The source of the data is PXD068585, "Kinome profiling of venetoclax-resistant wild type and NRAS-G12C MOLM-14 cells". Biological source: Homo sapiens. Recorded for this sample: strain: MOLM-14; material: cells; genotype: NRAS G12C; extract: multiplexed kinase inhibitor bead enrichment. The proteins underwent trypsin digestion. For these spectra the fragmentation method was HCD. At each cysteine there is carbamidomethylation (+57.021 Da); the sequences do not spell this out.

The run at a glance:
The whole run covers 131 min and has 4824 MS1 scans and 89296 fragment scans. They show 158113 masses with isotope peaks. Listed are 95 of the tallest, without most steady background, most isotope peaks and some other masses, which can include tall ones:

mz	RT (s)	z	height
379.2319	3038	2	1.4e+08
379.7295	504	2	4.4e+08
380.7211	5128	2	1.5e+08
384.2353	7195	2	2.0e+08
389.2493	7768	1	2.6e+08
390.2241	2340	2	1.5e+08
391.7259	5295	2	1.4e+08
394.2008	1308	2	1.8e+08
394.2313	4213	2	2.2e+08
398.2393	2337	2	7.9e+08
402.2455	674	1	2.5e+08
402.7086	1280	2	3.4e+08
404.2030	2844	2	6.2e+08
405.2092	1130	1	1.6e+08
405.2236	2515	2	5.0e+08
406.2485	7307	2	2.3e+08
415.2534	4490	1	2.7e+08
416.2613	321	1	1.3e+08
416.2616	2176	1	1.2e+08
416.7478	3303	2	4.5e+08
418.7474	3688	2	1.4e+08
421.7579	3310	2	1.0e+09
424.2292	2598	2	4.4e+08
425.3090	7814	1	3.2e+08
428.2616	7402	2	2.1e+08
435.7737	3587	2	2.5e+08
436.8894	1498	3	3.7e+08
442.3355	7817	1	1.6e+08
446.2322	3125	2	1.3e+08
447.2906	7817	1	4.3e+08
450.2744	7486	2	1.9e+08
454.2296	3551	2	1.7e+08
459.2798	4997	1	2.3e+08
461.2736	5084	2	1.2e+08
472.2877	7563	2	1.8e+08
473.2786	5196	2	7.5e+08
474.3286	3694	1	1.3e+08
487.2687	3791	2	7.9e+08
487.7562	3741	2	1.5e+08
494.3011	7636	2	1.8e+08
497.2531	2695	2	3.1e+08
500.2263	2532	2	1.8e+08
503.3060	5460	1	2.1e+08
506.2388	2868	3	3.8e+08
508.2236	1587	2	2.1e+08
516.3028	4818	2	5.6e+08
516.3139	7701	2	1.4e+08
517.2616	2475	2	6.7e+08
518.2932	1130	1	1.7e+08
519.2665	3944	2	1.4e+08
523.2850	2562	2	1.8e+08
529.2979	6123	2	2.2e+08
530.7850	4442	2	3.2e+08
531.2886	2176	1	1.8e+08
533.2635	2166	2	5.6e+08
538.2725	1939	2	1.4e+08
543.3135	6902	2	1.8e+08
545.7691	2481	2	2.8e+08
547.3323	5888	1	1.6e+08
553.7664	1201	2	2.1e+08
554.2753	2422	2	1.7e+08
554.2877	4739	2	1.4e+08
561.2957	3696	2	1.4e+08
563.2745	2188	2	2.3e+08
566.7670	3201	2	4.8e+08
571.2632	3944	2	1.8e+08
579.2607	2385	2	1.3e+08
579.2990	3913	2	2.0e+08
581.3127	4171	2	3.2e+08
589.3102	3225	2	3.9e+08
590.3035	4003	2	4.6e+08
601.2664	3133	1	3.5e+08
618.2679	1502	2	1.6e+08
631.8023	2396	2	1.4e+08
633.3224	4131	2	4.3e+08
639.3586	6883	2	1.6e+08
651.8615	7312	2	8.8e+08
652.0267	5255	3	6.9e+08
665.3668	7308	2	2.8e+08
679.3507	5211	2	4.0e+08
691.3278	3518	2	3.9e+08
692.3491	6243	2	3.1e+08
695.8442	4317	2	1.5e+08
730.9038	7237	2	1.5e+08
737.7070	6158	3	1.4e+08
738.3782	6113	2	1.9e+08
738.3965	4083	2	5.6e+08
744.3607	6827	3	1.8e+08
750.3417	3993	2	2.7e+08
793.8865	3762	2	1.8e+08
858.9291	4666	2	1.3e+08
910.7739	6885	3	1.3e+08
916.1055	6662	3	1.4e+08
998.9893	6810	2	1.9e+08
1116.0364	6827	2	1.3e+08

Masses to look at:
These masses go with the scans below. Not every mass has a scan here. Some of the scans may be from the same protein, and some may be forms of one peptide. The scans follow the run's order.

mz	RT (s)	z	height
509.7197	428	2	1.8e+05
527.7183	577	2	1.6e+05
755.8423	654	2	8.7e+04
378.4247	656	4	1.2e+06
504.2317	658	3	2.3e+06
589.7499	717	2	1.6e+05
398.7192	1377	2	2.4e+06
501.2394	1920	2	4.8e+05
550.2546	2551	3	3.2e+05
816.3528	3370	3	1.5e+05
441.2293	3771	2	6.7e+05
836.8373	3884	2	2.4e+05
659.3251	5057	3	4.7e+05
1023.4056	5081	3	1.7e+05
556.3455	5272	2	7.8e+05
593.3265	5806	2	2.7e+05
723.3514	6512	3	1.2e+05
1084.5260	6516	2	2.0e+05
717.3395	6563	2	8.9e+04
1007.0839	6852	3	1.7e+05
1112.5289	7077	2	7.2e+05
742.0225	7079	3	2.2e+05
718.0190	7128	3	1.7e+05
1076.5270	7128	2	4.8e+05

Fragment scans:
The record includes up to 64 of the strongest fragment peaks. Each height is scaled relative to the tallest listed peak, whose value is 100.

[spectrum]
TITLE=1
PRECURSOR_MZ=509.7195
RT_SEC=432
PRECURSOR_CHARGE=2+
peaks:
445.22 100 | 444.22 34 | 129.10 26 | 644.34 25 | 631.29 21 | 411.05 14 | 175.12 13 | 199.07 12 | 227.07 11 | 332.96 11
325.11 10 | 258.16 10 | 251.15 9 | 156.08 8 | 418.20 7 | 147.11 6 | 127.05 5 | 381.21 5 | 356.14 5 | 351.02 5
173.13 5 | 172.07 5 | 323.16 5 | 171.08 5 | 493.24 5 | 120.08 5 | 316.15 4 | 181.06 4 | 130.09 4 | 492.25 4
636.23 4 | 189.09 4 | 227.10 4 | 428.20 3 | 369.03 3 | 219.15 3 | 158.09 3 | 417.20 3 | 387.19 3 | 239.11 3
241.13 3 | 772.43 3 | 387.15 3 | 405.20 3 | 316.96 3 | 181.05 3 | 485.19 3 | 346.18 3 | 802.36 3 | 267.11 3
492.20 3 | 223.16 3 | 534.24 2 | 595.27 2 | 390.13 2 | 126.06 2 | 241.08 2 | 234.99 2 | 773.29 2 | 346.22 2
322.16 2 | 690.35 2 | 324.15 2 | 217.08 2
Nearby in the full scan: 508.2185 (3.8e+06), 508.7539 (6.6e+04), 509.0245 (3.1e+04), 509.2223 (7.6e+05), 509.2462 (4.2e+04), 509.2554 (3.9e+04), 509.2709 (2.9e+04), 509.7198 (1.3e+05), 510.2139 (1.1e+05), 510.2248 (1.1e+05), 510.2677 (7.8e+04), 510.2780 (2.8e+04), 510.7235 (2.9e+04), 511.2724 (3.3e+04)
Peaks accounted for: 129.10 = y(1)-18; 130.09 = y(1)-17; 147.11 = y(1); 189.09 = a(2); 199.07 = b(2)-18; 217.08 = b(2); 316.15 = y(5)^2; 387.19 = y(3)-18; 405.20 = y(3); 534.24 = y(4); 631.29 = y(5); 802.36 = y(7)
Best candidate: ESGNPEEEK (0.90)

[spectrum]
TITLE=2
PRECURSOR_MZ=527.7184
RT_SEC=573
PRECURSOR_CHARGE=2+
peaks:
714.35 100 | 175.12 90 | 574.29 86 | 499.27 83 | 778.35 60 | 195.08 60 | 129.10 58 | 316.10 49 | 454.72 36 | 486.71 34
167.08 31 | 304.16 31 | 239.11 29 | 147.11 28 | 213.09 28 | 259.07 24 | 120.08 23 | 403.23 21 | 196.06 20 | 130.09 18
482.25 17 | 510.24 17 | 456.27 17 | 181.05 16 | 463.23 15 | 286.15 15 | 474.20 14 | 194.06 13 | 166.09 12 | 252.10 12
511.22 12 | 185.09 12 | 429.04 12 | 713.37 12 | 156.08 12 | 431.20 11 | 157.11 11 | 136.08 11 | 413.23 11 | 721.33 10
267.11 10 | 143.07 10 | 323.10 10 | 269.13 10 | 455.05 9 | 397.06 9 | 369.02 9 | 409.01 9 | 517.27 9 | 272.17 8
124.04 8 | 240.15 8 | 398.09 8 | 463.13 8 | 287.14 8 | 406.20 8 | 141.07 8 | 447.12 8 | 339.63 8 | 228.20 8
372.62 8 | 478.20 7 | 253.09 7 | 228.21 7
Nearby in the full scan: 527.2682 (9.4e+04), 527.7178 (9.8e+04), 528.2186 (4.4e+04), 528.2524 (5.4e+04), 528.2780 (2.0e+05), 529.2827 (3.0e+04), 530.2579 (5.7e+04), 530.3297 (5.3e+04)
Peaks accounted for: 157.11 = y(1)-18; 175.12 = y(1); 213.09 = b(2)-64; 259.07 = b(2)-18; 286.15 = y(2)-18; 287.14 = y(2)-17; 304.16 = y(2); 316.10 = b(3)-18; 403.23 = y(3); 463.13 = b(4)-18; 517.27 = y(4); 574.29 = y(5); 714.35 = y(7)-64; 721.33 = y(6); 778.35 = y(7)
Best candidate: EM[Oxidation]GM[Oxidation]GNVER (0.99)

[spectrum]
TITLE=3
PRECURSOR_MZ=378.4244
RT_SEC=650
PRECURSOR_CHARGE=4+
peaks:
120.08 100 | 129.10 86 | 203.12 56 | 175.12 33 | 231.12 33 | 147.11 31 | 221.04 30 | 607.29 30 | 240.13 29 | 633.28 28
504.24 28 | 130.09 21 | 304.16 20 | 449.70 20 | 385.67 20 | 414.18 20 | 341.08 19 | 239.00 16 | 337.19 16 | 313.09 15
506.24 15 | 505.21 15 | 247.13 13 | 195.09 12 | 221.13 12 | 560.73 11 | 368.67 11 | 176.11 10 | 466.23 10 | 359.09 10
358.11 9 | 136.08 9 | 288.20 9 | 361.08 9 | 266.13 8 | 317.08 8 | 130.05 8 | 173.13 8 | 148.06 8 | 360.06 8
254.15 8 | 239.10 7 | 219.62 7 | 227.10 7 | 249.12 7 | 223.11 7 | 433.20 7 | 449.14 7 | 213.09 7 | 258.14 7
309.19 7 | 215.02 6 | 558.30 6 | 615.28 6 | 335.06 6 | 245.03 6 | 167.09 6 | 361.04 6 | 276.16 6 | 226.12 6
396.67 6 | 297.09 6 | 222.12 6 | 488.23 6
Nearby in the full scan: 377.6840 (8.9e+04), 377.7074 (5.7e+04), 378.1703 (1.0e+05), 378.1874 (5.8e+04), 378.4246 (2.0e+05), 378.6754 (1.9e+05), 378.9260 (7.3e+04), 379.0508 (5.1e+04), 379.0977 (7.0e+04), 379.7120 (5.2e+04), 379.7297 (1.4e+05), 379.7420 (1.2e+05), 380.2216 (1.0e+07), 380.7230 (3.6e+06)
Peaks accounted for: 175.12 = y(1); 240.13 = b(2)-18; 258.14 = b(2); 266.13 = int. AGH; 304.16 = y(2); 337.19 = b(3)-18; 385.67 = y(6)^2; 414.18 = y(7)^2; 433.20 = y(3); 449.70 = y(8)^2; 466.23 = b(4)-18; 504.24 = y(4); 505.21 = y(9)-18^2; 615.28 = y(5)-18; 633.28 = y(5)
Best candidate: EKPEEAGHEAEER (0.99)

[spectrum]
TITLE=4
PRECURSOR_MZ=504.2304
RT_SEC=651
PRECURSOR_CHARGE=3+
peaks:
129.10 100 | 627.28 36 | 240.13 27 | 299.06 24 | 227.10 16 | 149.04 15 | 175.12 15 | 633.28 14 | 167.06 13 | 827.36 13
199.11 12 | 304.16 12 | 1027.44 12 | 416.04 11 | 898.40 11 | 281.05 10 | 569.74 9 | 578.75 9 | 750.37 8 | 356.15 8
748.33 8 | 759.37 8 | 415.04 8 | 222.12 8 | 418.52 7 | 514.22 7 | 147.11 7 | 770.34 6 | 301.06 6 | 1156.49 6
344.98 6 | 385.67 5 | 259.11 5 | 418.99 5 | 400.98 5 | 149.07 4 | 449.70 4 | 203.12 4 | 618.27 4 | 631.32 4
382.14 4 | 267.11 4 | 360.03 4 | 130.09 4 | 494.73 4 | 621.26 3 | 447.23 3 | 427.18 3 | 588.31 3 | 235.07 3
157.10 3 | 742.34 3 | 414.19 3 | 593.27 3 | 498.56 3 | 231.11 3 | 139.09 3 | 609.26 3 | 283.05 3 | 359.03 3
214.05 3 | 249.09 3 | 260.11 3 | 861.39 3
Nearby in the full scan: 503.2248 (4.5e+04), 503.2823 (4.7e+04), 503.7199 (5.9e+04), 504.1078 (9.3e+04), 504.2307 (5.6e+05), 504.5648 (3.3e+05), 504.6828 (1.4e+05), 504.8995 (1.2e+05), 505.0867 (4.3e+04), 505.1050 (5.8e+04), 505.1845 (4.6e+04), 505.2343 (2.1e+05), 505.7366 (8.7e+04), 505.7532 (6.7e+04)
The same neutral mass as scan 3, in a different charge state and at about the same time. The peaks in common include that scan's y(1), y(2), y(5), y(6)^2, y(7)^2 and y(8)^2.
Peaks accounted for: 175.12 = y(1); 240.13 = b(2)-18; 304.16 = y(2); 356.15 = int. PEE; 385.67 = y(6)^2; 414.19 = y(7)^2; 418.52 = y(11)^3; 427.18 = int. PEEA; 449.70 = y(8)^2; 514.22 = y(9)^2; 569.74 = y(10)-18^2; 578.75 = y(10)^2; 618.27 = y(11)-18^2; 621.26 = int. PEEAGH; 627.28 = y(11)^2; 633.28 = y(5); 770.34 = y(6); 827.36 = y(7); 898.40 = y(8); 1027.44 = y(9); 1156.49 = y(10)
Best candidate: EKPEEAGHEAEER (0.99)

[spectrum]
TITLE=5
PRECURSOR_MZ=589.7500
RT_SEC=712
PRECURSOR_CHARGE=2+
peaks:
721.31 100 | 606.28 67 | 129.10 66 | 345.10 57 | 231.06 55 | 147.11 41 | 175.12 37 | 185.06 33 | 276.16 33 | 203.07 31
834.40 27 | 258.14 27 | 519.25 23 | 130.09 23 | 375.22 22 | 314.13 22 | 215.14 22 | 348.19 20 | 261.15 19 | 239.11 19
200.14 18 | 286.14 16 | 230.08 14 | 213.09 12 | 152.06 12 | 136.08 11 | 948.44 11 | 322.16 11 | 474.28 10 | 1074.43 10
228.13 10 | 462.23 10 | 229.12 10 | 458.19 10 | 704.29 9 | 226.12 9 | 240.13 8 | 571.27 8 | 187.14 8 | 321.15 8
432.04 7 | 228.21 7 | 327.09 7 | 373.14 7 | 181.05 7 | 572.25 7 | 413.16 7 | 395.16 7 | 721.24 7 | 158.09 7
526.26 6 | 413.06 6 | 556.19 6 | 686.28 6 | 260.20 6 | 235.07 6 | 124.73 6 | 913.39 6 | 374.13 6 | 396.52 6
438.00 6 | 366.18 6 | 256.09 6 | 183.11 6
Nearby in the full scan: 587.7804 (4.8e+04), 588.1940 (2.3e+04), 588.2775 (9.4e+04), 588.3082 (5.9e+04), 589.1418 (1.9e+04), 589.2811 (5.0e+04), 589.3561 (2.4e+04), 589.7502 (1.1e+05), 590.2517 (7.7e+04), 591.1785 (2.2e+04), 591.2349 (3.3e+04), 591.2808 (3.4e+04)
Peaks accounted for: 129.10 = y(1)-18; 130.09 = y(1)-17; 147.11 = y(1); 200.14 = int. NL-28; 203.07 = a(2); 228.13 = int. NL; 229.12 = int. LD; 230.08 = int. DN; 231.06 = b(2); 261.15 = y(2); 327.09 = b(3)-18; 345.10 = b(3); 348.19 = y(3); 373.14 = int. GNSN; 374.13 = int. DSGN; 458.19 = b(4); 462.23 = y(4); 519.25 = y(5); 556.19 = b(5)-17; 606.28 = y(6); 704.29 = y(7)-17; 721.31 = y(7); 834.40 = y(8); 948.44 = y(9)
Best candidate: DDNLDSGNSNK (0.99)

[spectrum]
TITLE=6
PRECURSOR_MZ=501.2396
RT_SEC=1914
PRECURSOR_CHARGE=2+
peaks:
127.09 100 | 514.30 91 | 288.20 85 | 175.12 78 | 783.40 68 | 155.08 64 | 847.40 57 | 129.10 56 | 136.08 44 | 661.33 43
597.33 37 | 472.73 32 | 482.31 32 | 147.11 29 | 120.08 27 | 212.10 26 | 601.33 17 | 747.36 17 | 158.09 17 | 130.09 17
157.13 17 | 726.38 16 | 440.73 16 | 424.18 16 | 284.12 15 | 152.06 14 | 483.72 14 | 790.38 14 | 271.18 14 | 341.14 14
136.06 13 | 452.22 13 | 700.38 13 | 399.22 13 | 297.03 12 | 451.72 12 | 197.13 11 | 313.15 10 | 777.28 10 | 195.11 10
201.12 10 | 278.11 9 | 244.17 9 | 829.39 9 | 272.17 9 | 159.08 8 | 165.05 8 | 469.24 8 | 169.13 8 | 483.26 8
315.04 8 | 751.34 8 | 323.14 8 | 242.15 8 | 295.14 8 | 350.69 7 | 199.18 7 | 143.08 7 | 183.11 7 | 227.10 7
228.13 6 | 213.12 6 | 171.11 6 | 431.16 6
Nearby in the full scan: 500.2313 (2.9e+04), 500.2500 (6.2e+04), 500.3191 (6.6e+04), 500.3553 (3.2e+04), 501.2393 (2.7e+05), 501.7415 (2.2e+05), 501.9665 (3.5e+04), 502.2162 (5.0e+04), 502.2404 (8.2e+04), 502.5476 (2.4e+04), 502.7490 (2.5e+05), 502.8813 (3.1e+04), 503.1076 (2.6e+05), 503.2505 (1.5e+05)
Peaks accounted for: 127.09 = a(2); 155.08 = b(2); 158.09 = y(1)-17; 175.12 = y(1); 212.10 = b(3); 227.10 = int. PE; 271.18 = y(2)-17; 284.12 = int. PGE; 288.20 = y(2); 313.15 = a(4); 323.14 = b(4)-18; 341.14 = b(4); 424.18 = b(5)-64; 431.16 = int. PGEM[Oxidation]; 440.73 = y(8)-64^2; 469.24 = precursor-64^2; 472.73 = y(8)^2; 514.30 = y(4); 597.33 = y(5)-64; 661.33 = y(5); 726.38 = y(6)-64; 783.40 = y(7)-64; 790.38 = y(6); 829.39 = y(7)-18; 847.40 = y(7)
Best candidate: GPGEM[Oxidation]PEIR (0.99)

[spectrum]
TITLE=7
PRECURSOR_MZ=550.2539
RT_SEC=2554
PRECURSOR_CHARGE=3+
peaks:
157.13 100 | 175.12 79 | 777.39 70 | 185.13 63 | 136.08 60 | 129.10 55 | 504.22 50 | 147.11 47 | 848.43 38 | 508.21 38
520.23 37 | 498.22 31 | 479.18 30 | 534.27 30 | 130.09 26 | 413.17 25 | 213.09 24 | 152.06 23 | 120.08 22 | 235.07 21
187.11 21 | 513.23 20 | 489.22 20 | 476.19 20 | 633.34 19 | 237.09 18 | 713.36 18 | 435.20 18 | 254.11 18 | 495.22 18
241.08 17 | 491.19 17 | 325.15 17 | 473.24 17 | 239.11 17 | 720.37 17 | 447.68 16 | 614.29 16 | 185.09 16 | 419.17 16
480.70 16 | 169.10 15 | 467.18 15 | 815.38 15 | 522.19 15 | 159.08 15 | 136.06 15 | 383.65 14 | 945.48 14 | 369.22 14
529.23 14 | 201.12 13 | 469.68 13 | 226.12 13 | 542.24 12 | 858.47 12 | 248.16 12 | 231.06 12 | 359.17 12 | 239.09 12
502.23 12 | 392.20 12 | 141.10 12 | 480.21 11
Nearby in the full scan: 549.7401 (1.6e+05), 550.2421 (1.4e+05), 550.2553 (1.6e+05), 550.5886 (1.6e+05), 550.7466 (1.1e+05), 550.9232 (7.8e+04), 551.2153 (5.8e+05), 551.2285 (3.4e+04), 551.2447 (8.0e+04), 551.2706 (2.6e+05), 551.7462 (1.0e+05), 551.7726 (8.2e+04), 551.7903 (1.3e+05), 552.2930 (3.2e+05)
Peaks accounted for: 129.10 = y(1)-18; 130.09 = y(1)-17; 147.11 = y(1); 157.13 = a(2); 185.13 = b(2); 248.16 = y(2); 614.29 = y(5); 713.36 = y(6)
Best candidate: LAIDDSSSM[Oxidation]VDNHTK (0.80); something unlisted (0.20)

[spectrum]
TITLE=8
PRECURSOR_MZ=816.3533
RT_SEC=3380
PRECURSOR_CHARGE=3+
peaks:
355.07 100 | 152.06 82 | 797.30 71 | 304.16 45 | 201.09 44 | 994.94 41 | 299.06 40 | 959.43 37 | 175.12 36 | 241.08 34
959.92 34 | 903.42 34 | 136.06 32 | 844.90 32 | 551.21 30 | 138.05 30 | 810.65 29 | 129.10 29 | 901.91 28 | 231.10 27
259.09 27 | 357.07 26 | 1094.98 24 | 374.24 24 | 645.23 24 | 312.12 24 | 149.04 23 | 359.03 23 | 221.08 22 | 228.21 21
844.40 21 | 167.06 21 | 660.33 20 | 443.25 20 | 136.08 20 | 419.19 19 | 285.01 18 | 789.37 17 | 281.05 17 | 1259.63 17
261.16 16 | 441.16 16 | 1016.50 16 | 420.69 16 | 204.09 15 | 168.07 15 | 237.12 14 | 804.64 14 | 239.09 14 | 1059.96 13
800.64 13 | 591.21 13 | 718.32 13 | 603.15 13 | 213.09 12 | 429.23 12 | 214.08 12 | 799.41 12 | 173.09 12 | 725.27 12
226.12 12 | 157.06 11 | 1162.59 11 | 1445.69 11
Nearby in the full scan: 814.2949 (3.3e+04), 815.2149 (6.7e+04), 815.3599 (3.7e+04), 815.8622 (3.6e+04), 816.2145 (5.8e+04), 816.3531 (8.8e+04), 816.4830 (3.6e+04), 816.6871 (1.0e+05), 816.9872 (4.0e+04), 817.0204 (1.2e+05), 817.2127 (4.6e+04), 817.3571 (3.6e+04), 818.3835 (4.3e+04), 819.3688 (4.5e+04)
Peaks accounted for: 175.12 = y(1); 231.10 = a(2); 241.08 = b(2)-18; 259.09 = b(2); 304.16 = y(2); 312.12 = b(3)-18; 419.19 = y(3); 441.16 = b(4)-18; 645.23 = b(6); 660.33 = y(5); 789.37 = y(6); 844.40 = y(15)^2; 844.90 = y(15)^2 M+1; 901.91 = y(16)^2; 903.42 = y(7); 959.43 = y(17)^2; 994.94 = y(18)^2; 1016.50 = y(8); 1094.98 = y(20)^2; 1259.63 = y(10); 1445.69 = y(12)
Best candidate: EEAEADDGGQGEDKINEQIDER (0.99)

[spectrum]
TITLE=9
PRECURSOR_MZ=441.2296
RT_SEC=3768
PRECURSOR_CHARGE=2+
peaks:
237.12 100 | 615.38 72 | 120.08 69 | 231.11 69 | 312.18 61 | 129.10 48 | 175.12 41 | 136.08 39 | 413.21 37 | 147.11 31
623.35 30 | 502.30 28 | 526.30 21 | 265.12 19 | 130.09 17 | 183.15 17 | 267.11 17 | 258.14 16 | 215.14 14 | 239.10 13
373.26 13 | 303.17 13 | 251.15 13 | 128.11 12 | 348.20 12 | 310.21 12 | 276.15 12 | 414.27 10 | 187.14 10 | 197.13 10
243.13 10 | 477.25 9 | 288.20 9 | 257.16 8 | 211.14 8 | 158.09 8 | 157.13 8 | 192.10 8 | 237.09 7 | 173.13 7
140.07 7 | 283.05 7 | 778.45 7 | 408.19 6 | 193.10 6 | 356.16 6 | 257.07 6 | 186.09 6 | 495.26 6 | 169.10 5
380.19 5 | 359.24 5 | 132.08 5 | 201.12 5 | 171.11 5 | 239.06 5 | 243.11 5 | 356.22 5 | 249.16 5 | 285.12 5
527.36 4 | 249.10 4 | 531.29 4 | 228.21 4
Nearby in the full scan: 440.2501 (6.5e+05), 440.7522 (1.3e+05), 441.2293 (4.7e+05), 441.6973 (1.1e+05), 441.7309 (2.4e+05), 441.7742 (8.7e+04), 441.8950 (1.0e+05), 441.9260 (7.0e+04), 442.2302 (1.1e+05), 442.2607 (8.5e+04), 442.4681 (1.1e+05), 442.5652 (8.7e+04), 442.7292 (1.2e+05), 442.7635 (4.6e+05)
Peaks accounted for: 120.08 = F immonium; 129.10 = y(1)-18; 130.09 = y(1)-17; 147.11 = y(1); 231.11 = a(2); 258.14 = y(2)-18; 276.15 = y(2); 303.17 = y(5)-18^2; 312.18 = y(5)^2; 348.20 = int. PLH; 356.16 = b(3); 380.19 = int. LHE; 413.21 = y(3); 477.25 = int. PLHE; 526.30 = y(4); 623.35 = y(5)
Best candidate: [Gln->pyro-Glu]-QFPLHEK (0.98)

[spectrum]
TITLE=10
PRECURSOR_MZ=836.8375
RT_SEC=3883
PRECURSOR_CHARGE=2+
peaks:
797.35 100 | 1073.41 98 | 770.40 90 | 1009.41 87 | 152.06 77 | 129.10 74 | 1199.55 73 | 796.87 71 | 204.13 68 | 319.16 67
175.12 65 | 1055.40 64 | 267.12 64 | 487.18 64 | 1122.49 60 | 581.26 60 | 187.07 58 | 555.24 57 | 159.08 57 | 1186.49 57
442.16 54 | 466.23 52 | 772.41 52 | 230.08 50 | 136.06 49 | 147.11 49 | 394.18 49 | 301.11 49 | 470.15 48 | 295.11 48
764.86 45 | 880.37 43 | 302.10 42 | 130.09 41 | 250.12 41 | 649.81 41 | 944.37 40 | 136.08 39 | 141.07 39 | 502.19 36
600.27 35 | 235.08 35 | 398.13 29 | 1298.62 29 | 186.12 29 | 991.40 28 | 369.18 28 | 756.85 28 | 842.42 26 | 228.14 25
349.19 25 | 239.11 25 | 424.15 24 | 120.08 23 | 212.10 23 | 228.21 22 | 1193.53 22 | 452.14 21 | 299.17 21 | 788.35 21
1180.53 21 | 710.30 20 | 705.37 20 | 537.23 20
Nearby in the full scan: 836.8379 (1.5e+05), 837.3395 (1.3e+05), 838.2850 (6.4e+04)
Peaks accounted for: 120.08 = F immonium; 129.10 = y(1)-18; 130.09 = y(1)-17; 147.11 = y(1); 159.08 = a(2); 186.12 = y(2)-18; 187.07 = b(2); 204.13 = y(2); 299.17 = int. NAI; 301.11 = int. DNA; 302.10 = b(3); 319.16 = y(3); 398.13 = b(4)-18; 466.23 = y(4); 470.15 = b(5)-17; 487.18 = b(5); 581.26 = y(5); 710.30 = y(6); 880.37 = y(8)-64; 944.37 = y(8); 1009.41 = y(9)-64; 1055.40 = y(9)-18; 1073.41 = y(9); 1122.49 = y(10)-64; 1186.49 = y(10); 1193.53 = y(11)-64
Best candidate: GEDNAIEM[Oxidation]SEDFDGK (0.99)

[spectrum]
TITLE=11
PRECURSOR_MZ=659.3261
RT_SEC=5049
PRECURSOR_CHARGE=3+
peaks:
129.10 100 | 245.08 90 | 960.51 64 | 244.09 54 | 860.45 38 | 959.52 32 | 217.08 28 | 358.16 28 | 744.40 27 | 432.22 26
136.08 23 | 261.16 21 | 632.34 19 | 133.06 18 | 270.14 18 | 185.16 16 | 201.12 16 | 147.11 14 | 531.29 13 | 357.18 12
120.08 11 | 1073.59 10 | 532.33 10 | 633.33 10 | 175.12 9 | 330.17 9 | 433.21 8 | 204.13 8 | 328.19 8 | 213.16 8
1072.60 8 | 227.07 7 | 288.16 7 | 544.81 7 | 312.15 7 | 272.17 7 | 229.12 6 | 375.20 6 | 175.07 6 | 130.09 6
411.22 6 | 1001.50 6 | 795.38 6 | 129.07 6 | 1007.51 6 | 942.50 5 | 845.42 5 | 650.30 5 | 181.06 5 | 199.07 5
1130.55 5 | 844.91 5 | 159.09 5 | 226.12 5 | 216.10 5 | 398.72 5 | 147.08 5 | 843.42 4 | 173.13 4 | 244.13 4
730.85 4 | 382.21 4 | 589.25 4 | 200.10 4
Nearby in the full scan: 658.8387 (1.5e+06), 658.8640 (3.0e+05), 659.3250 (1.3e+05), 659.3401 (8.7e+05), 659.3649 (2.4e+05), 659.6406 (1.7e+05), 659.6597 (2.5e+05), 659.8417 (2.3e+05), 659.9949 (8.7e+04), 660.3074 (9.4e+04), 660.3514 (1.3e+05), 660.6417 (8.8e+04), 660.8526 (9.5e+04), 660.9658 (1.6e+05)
Peaks accounted for: 120.08 = F immonium; 147.08 = a(2); 175.07 = b(2); 175.12 = y(1); 270.14 = b(3)-18; 272.17 = y(2); 288.16 = b(3); 532.33 = y(4); 730.85 = y(12)^2; 744.40 = y(6); 795.38 = y(13)^2; 844.91 = y(14)^2; 1001.50 = y(8); 1130.55 = y(9)
Best candidate: SSLVESDKEEQPDFLPR (0.90)

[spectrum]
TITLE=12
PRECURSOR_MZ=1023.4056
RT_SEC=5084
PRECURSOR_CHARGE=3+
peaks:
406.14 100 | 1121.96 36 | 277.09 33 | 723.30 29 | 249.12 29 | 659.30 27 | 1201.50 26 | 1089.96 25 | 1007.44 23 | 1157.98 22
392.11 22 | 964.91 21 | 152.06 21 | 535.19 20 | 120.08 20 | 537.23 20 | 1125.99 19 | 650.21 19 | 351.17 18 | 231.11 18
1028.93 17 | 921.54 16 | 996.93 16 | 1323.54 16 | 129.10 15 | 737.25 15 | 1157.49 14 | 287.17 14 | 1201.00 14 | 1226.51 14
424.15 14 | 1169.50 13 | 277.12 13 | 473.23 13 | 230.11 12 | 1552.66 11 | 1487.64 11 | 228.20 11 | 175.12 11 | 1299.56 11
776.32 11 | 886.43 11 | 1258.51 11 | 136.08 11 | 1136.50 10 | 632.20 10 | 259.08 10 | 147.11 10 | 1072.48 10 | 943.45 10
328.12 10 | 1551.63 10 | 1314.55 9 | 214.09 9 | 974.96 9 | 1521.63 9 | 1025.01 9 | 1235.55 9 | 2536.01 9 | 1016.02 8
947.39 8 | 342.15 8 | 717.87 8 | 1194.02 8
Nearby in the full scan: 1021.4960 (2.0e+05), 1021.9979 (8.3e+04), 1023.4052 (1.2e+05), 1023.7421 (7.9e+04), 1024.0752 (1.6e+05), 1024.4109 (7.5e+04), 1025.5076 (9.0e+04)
Peaks accounted for: 120.08 = F immonium; 129.10 = y(1)-18; 136.08 = Y immonium; 147.11 = y(1); 230.11 = int. GAT; 249.12 = a(2); 259.08 = int. M[Oxidation]E-18; 277.09 = int. M[Oxidation]E; 277.12 = b(2); 287.17 = y(3)-64; 351.17 = y(3); 392.11 = int. M[Oxidation]ED; 406.14 = b(3)-18; 424.15 = b(3); 473.23 = y(5)-64; 535.19 = b(4)-18; 537.23 = y(5); 650.21 = b(5)-18; 659.30 = y(7)-64; 723.30 = y(7); 737.25 = b(6)-18; 776.32 = y(15)^2; 886.43 = y(10)-64; 943.45 = y(11)-64; 964.91 = y(18)^2; 996.93 = y(20)-64^2; 1007.44 = y(11); 1028.93 = y(20)^2; 1089.96 = y(22)-64^2; 1121.96 = y(22)^2; 1136.50 = y(12); 1157.49 = y(23)^2; 1157.98 = y(23)^2 M+1; 1201.00 = y(24)^2; 1201.50 = y(24)^2 M+1; 1226.51 = y(25)-64^2; 1235.55 = y(13)-64; 1258.51 = y(25)^2; 1299.56 = y(13); 1487.64 = y(15)-64; 1551.63 = y(15)
Best candidate: EFM[Oxidation]EDSAGEGATEFHDYEGGGIGEGEGM[Oxidation]K (0.99)

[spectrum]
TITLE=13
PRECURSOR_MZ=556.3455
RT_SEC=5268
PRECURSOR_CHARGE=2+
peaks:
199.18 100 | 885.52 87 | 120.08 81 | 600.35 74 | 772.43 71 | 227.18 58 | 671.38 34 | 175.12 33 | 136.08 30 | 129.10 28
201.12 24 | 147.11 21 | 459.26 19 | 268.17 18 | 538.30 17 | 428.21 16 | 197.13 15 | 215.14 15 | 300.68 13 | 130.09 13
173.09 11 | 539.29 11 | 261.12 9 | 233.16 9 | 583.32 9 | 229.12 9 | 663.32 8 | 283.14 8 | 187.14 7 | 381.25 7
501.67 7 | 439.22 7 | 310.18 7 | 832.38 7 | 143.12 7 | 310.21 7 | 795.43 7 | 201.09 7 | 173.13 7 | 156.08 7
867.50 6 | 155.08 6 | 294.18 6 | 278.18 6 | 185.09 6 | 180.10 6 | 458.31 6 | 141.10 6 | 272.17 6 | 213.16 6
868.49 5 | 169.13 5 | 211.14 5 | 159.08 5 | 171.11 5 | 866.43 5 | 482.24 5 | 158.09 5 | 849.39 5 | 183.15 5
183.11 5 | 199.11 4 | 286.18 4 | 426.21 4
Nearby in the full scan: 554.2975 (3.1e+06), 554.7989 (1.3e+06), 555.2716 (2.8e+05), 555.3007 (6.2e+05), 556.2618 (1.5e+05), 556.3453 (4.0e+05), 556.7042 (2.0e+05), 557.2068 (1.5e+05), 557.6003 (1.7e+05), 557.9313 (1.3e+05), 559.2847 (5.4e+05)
Peaks accounted for: 155.08 = int. TA-18; 158.09 = y(1)-17; 173.09 = int. TA; 173.13 = int. LS-28; 175.12 = y(1); 183.11 = int. LS-18; 183.15 = int. PL-28; 187.14 = int. LT-28; 197.13 = int. LT-18; 199.18 = a(2); 201.12 = int. LS; 211.14 = int. PL; 215.14 = int. LT; 227.18 = b(2); 268.17 = int. LTA-18; 286.18 = int. LTA; 300.68 = y(5)^2; 583.32 = y(5)-17; 600.35 = y(5); 671.38 = y(6); 772.43 = y(7); 867.50 = y(8)-18; 868.49 = y(8)-17; 885.52 = y(8)
Best candidate: LILTAPLSQR (0.99)

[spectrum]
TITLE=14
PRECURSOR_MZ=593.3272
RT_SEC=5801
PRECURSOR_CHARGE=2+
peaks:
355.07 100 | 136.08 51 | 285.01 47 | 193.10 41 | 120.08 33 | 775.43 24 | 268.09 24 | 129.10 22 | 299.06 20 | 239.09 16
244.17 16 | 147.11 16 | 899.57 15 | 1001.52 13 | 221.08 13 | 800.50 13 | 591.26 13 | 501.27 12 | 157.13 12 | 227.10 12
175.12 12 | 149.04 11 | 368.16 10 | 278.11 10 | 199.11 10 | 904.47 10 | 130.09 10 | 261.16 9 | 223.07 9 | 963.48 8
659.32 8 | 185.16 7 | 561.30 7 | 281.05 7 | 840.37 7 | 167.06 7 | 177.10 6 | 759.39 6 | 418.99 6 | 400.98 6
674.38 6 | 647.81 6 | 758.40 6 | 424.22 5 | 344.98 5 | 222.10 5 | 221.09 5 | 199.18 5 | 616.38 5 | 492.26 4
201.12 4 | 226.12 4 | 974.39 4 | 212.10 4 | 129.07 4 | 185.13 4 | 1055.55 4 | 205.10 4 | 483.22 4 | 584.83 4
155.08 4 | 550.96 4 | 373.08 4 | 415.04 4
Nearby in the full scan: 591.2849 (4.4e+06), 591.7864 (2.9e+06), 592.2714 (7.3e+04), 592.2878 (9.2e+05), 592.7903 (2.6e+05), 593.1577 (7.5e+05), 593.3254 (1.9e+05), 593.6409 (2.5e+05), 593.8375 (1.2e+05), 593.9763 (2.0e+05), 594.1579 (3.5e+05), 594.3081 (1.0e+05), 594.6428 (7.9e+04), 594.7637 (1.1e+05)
Peaks accounted for: 157.13 = a(2); 175.12 = y(1); 185.13 = b(2); 492.26 = y(9)-18^2; 501.27 = y(9)^2; 561.30 = y(5); 674.38 = y(6); 775.43 = y(7); 904.47 = y(8); 1001.52 = y(9)
Best candidate: ALPETLSDALR (0.90)

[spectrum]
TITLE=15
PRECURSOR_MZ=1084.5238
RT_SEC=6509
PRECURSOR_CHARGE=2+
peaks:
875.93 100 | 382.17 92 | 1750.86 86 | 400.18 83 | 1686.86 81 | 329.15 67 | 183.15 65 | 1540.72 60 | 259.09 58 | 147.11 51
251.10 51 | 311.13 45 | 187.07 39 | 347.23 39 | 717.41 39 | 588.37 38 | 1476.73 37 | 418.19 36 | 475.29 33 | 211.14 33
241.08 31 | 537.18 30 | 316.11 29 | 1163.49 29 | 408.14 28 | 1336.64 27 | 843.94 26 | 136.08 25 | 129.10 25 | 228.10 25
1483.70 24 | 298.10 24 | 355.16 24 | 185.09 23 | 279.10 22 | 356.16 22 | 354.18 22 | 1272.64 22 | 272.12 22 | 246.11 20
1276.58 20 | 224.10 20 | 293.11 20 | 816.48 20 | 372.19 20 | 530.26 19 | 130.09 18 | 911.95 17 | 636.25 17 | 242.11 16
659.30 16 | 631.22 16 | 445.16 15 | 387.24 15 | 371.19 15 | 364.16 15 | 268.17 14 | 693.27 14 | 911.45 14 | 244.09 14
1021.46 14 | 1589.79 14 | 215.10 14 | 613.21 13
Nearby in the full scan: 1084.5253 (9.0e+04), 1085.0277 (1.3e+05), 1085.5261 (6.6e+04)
Peaks accounted for: 129.10 = y(1)-18; 130.09 = y(1)-17; 147.11 = y(1); 228.10 = b(3)-18; 246.11 = b(3); 268.17 = int. PLG; 329.15 = b(4)-18; 347.23 = y(3); 371.19 = int. EIQ; 400.18 = b(5)-18; 418.19 = b(5); 475.29 = y(4); 530.26 = int. PLGFD; 588.37 = y(5); 659.30 = int. PLGFDE; 717.41 = y(6); 816.48 = y(7); 843.94 = y(15)-64^2; 875.93 = y(15)^2; 911.45 = y(16)^2; 911.95 = y(16)^2 M+1; 1272.64 = y(11)-64; 1336.64 = y(11); 1476.73 = y(13)-64; 1483.70 = y(12); 1540.72 = y(13); 1686.86 = y(15)-64; 1750.86 = y(15)
Best candidate: SGTTAPLGFDEM[Oxidation]EVEIQTVK (0.99)

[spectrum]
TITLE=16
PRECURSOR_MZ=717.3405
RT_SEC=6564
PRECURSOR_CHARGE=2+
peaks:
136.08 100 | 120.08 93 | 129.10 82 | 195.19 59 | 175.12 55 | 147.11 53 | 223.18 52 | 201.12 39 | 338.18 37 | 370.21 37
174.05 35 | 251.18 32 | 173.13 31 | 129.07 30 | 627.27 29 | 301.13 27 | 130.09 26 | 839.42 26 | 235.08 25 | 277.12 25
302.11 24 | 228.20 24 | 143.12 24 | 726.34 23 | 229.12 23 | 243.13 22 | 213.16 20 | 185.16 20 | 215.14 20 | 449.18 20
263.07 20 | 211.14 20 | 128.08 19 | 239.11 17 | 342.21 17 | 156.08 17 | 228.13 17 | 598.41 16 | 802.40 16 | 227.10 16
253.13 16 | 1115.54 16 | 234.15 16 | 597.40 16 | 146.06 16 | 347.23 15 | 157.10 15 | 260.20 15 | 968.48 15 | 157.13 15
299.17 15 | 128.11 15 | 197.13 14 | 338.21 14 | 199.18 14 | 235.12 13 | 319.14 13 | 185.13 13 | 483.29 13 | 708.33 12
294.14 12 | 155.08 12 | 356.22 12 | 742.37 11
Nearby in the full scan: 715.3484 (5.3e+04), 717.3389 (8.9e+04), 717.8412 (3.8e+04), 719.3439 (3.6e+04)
Peaks accounted for: 120.08 = F immonium; 235.12 = y(2)-18; 253.13 = y(2); 301.13 = b(2)-18; 302.11 = b(2)-17; 319.14 = b(2); 449.18 = b(3)-17; 627.27 = y(6); 708.33 = b(5); 726.34 = y(7); 839.42 = y(8); 968.48 = y(9); 1115.54 = y(10)
Best candidate: QW[Trp->Kynurenin]FELVTASDHP (0.90)

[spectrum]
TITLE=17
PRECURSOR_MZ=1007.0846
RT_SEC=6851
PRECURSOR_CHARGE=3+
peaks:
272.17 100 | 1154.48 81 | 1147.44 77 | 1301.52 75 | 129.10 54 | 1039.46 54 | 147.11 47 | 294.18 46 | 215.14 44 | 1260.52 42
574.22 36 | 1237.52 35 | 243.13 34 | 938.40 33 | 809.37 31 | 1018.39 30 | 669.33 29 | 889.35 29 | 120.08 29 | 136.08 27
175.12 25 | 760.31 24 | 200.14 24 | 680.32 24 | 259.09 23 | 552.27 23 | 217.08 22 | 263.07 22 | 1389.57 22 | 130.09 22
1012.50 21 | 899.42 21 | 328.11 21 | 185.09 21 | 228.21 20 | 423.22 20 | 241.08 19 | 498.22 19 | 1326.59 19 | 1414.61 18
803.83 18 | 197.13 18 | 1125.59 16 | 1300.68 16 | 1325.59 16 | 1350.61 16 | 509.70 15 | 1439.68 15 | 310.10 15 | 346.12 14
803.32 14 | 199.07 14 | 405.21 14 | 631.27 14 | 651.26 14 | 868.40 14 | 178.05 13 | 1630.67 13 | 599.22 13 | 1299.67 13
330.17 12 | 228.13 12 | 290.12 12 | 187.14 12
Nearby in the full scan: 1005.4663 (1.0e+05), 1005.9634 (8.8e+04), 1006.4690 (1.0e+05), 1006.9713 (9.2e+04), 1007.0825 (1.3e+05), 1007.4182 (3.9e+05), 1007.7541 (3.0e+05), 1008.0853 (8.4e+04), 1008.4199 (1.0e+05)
Peaks accounted for: 120.08 = F immonium; 129.10 = y(1)-18; 130.09 = y(1)-17; 147.11 = y(1); 187.14 = int. TL-28; 197.13 = int. TL-18; 199.07 = int. DT-18; 215.14 = int. TL; 217.08 = int. DT; 241.08 = int. EE-18; 243.13 = int. EI; 259.09 = int. EE; 263.07 = int. M[Oxidation]D; 294.18 = y(2); 328.11 = int. EDT-18; 330.17 = int. DTL; 346.12 = int. EDT; 405.21 = y(3)-18; 423.22 = y(3); 509.70 = b(9)^2; 552.27 = y(4); 574.22 = b(10)^2; 631.27 = b(6); 651.26 = y(10)^2; 680.32 = y(5); 760.31 = b(7); 803.32 = b(14)^2; 803.83 = b(14)^2 M+1; 809.37 = y(6); 889.35 = b(8); 938.40 = y(7); 1018.39 = b(9); 1039.46 = y(8); 1147.44 = b(10); 1154.48 = y(9); 1237.52 = y(10)-64; 1260.52 = b(11); 1301.52 = y(10); 1350.61 = y(11)-64; 1389.57 = b(12); 1414.61 = y(11); 1630.67 = y(13)
Best candidate: DSGKDQEEEEIEDTLM[Oxidation]DTEEQEEFK (0.99)

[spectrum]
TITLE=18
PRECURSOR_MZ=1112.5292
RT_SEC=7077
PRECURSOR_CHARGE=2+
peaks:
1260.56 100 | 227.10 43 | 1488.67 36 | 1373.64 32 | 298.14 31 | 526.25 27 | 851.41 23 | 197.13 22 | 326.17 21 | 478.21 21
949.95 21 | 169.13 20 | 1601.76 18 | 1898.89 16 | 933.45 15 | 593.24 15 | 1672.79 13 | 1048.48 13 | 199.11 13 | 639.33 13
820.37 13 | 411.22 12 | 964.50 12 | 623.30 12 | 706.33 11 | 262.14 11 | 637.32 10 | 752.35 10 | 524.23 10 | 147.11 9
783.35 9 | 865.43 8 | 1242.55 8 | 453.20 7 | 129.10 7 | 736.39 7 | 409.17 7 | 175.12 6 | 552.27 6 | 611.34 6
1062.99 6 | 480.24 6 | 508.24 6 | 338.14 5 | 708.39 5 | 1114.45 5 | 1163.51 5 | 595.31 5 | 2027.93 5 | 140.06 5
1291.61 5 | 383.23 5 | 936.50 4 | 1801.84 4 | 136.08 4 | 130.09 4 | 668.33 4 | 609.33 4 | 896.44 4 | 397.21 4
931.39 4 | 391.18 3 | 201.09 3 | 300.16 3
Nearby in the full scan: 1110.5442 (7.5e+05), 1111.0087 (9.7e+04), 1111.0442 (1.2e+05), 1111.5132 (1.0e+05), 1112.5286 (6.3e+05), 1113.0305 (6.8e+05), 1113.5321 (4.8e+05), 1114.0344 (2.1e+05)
Peaks accounted for: 129.10 = y(1)-18; 130.09 = y(1)-17; 147.11 = y(1); 169.13 = a(2); 197.13 = b(2); 199.11 = int. PE-28; 201.09 = int. EA; 227.10 = int. PE; 262.14 = y(2); 298.14 = int. PEA; 300.16 = int. ALD; 326.17 = b(3); 391.18 = y(3); 411.22 = int. PEAL; 453.20 = int. PEPE; 478.21 = y(4); 524.23 = int. PEPEA; 526.25 = int. PEALD; 552.27 = b(5); 593.24 = y(5); 595.31 = a(6); 623.30 = b(6); 639.33 = int. PEALDL; 668.33 = int. PDDLNL; 706.33 = y(6); 708.39 = a(7); 736.39 = b(7); 820.37 = y(7); 851.41 = b(8); 933.45 = y(8); 936.50 = a(9); 949.95 = y(17)^2; 964.50 = b(9); 1048.48 = y(9); 1062.99 = y(19)^2; 1163.51 = y(10); 1242.55 = y(11)-18; 1260.56 = y(11); 1291.61 = b(12); 1373.64 = y(12); 1488.67 = y(13); 1601.76 = y(14); 1672.79 = y(15); 1801.84 = y(16); 1898.89 = y(17); 2027.93 = y(18)
Best candidate: VPEPEALDLPDDLNLDSEDK (0.99)

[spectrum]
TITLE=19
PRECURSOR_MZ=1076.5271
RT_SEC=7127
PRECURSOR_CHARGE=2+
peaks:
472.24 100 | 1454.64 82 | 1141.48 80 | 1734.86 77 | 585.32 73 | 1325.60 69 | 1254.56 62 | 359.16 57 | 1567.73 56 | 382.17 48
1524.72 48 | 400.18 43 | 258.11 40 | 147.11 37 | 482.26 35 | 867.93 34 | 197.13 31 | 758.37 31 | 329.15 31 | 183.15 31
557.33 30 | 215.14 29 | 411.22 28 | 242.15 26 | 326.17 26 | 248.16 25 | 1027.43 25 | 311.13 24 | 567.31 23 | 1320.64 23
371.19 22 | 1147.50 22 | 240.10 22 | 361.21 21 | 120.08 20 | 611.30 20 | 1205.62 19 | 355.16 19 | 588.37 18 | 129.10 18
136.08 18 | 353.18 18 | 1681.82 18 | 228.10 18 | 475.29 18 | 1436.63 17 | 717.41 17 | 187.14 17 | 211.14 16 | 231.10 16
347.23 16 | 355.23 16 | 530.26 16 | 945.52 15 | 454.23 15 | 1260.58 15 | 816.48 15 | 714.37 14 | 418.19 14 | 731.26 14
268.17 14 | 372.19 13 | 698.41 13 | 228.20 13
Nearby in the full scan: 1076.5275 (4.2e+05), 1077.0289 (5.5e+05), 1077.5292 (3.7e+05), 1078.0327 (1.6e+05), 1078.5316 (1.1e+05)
Compared with scan 15, the neutral mass is about 15.99 Da lighter. The peaks in common include scan 15's b(5), y(1), y(3), y(4), y(5), y(6) and y(7). Shifted by that mass, divided by the ion's charge: that scan's y(11) to 1320.64, y(13) to 1524.72, y(15) to 1734.86, y(15)^2 to 867.93.
Peaks accounted for: 120.08 = F immonium; 129.10 = y(1)-18; 147.11 = y(1); 228.10 = b(3)-18; 268.17 = int. PLG; 329.15 = b(4)-18; 347.23 = y(3); 353.18 = int. EIQ-18; 371.19 = int. EIQ; 400.18 = b(5)-18; 418.19 = b(5); 472.24 = int. EIQT; 475.29 = y(4); 530.26 = int. PLGFD; 588.37 = y(5); 717.41 = y(6); 816.48 = y(7); 867.93 = y(15)^2; 945.52 = y(8); 1205.62 = y(10); 1320.64 = y(11); 1524.72 = y(13); 1734.86 = y(15)
Best candidate: SGTTAPLGFDEMEVEIQTVK (0.99)

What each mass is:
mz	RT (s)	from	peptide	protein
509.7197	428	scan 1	ESGNPEEEK	MDN1
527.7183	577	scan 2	EM[Oxidation]GM[Oxidation]GNVER	MDN1
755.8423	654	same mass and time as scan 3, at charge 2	EKPEEAGHEAEER	MDN1
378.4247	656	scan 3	EKPEEAGHEAEER	MDN1
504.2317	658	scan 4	EKPEEAGHEAEER	MDN1
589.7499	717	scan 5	DDNLDSGNSNK	MDN1
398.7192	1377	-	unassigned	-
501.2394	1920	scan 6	GPGEM[Oxidation]PEIR	MDN1
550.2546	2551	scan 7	LAIDDSSSM[Oxidation]VDNHTK (uncertain)	MDN1, if the peptide is right
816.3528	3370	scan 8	EEAEADDGGQGEDKINEQIDER	MDN1
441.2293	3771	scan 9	[Gln->pyro-Glu]-QFPLHEK	MDN1
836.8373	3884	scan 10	GEDNAIEM[Oxidation]SEDFDGK	MDN1
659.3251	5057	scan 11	SSLVESDKEEQPDFLPR	MDN1
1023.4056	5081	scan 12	EFM[Oxidation]EDSAGEGATEFHDYEGGGIGEGEGM[Oxidation]K	MDN1
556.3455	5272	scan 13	LILTAPLSQR	MDN1
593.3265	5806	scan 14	ALPETLSDALR	MDN1
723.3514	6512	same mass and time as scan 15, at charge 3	SGTTAPLGFDEM[Oxidation]EVEIQTVK	MDN1
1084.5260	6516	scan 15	SGTTAPLGFDEM[Oxidation]EVEIQTVK	MDN1
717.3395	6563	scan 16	QW[Trp->Kynurenin]FELVTASDHP	MDN1
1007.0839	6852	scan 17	DSGKDQEEEEIEDTLM[Oxidation]DTEEQEEFK	MDN1
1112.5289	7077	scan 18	VPEPEALDLPDDLNLDSEDK	MDN1
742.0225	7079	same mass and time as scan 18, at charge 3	VPEPEALDLPDDLNLDSEDK	MDN1
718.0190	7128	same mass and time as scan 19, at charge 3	SGTTAPLGFDEMEVEIQTVK	MDN1
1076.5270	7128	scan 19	SGTTAPLGFDEMEVEIQTVK	MDN1

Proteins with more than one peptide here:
- Scans 1, 2, 3, 4, 5, 6, 8, 9, 10, 11, 12, 13, 14, 15, 16, 17, 18 and 19: 16 peptides of Midasin (MDN1, Q9NU22). These scans cover residues 3577-3583, 3987-4003, 4216-4224, 4659-4687, 4722-4736, 4813-4823, 4835-4856, 4873-4892, 4913-4925, 5176-5200, 5214-5233, 5299-5307, 5317-5326, 5547-5555 and 5574-5596 of its 5596 residues. Scan 7 may belong here too.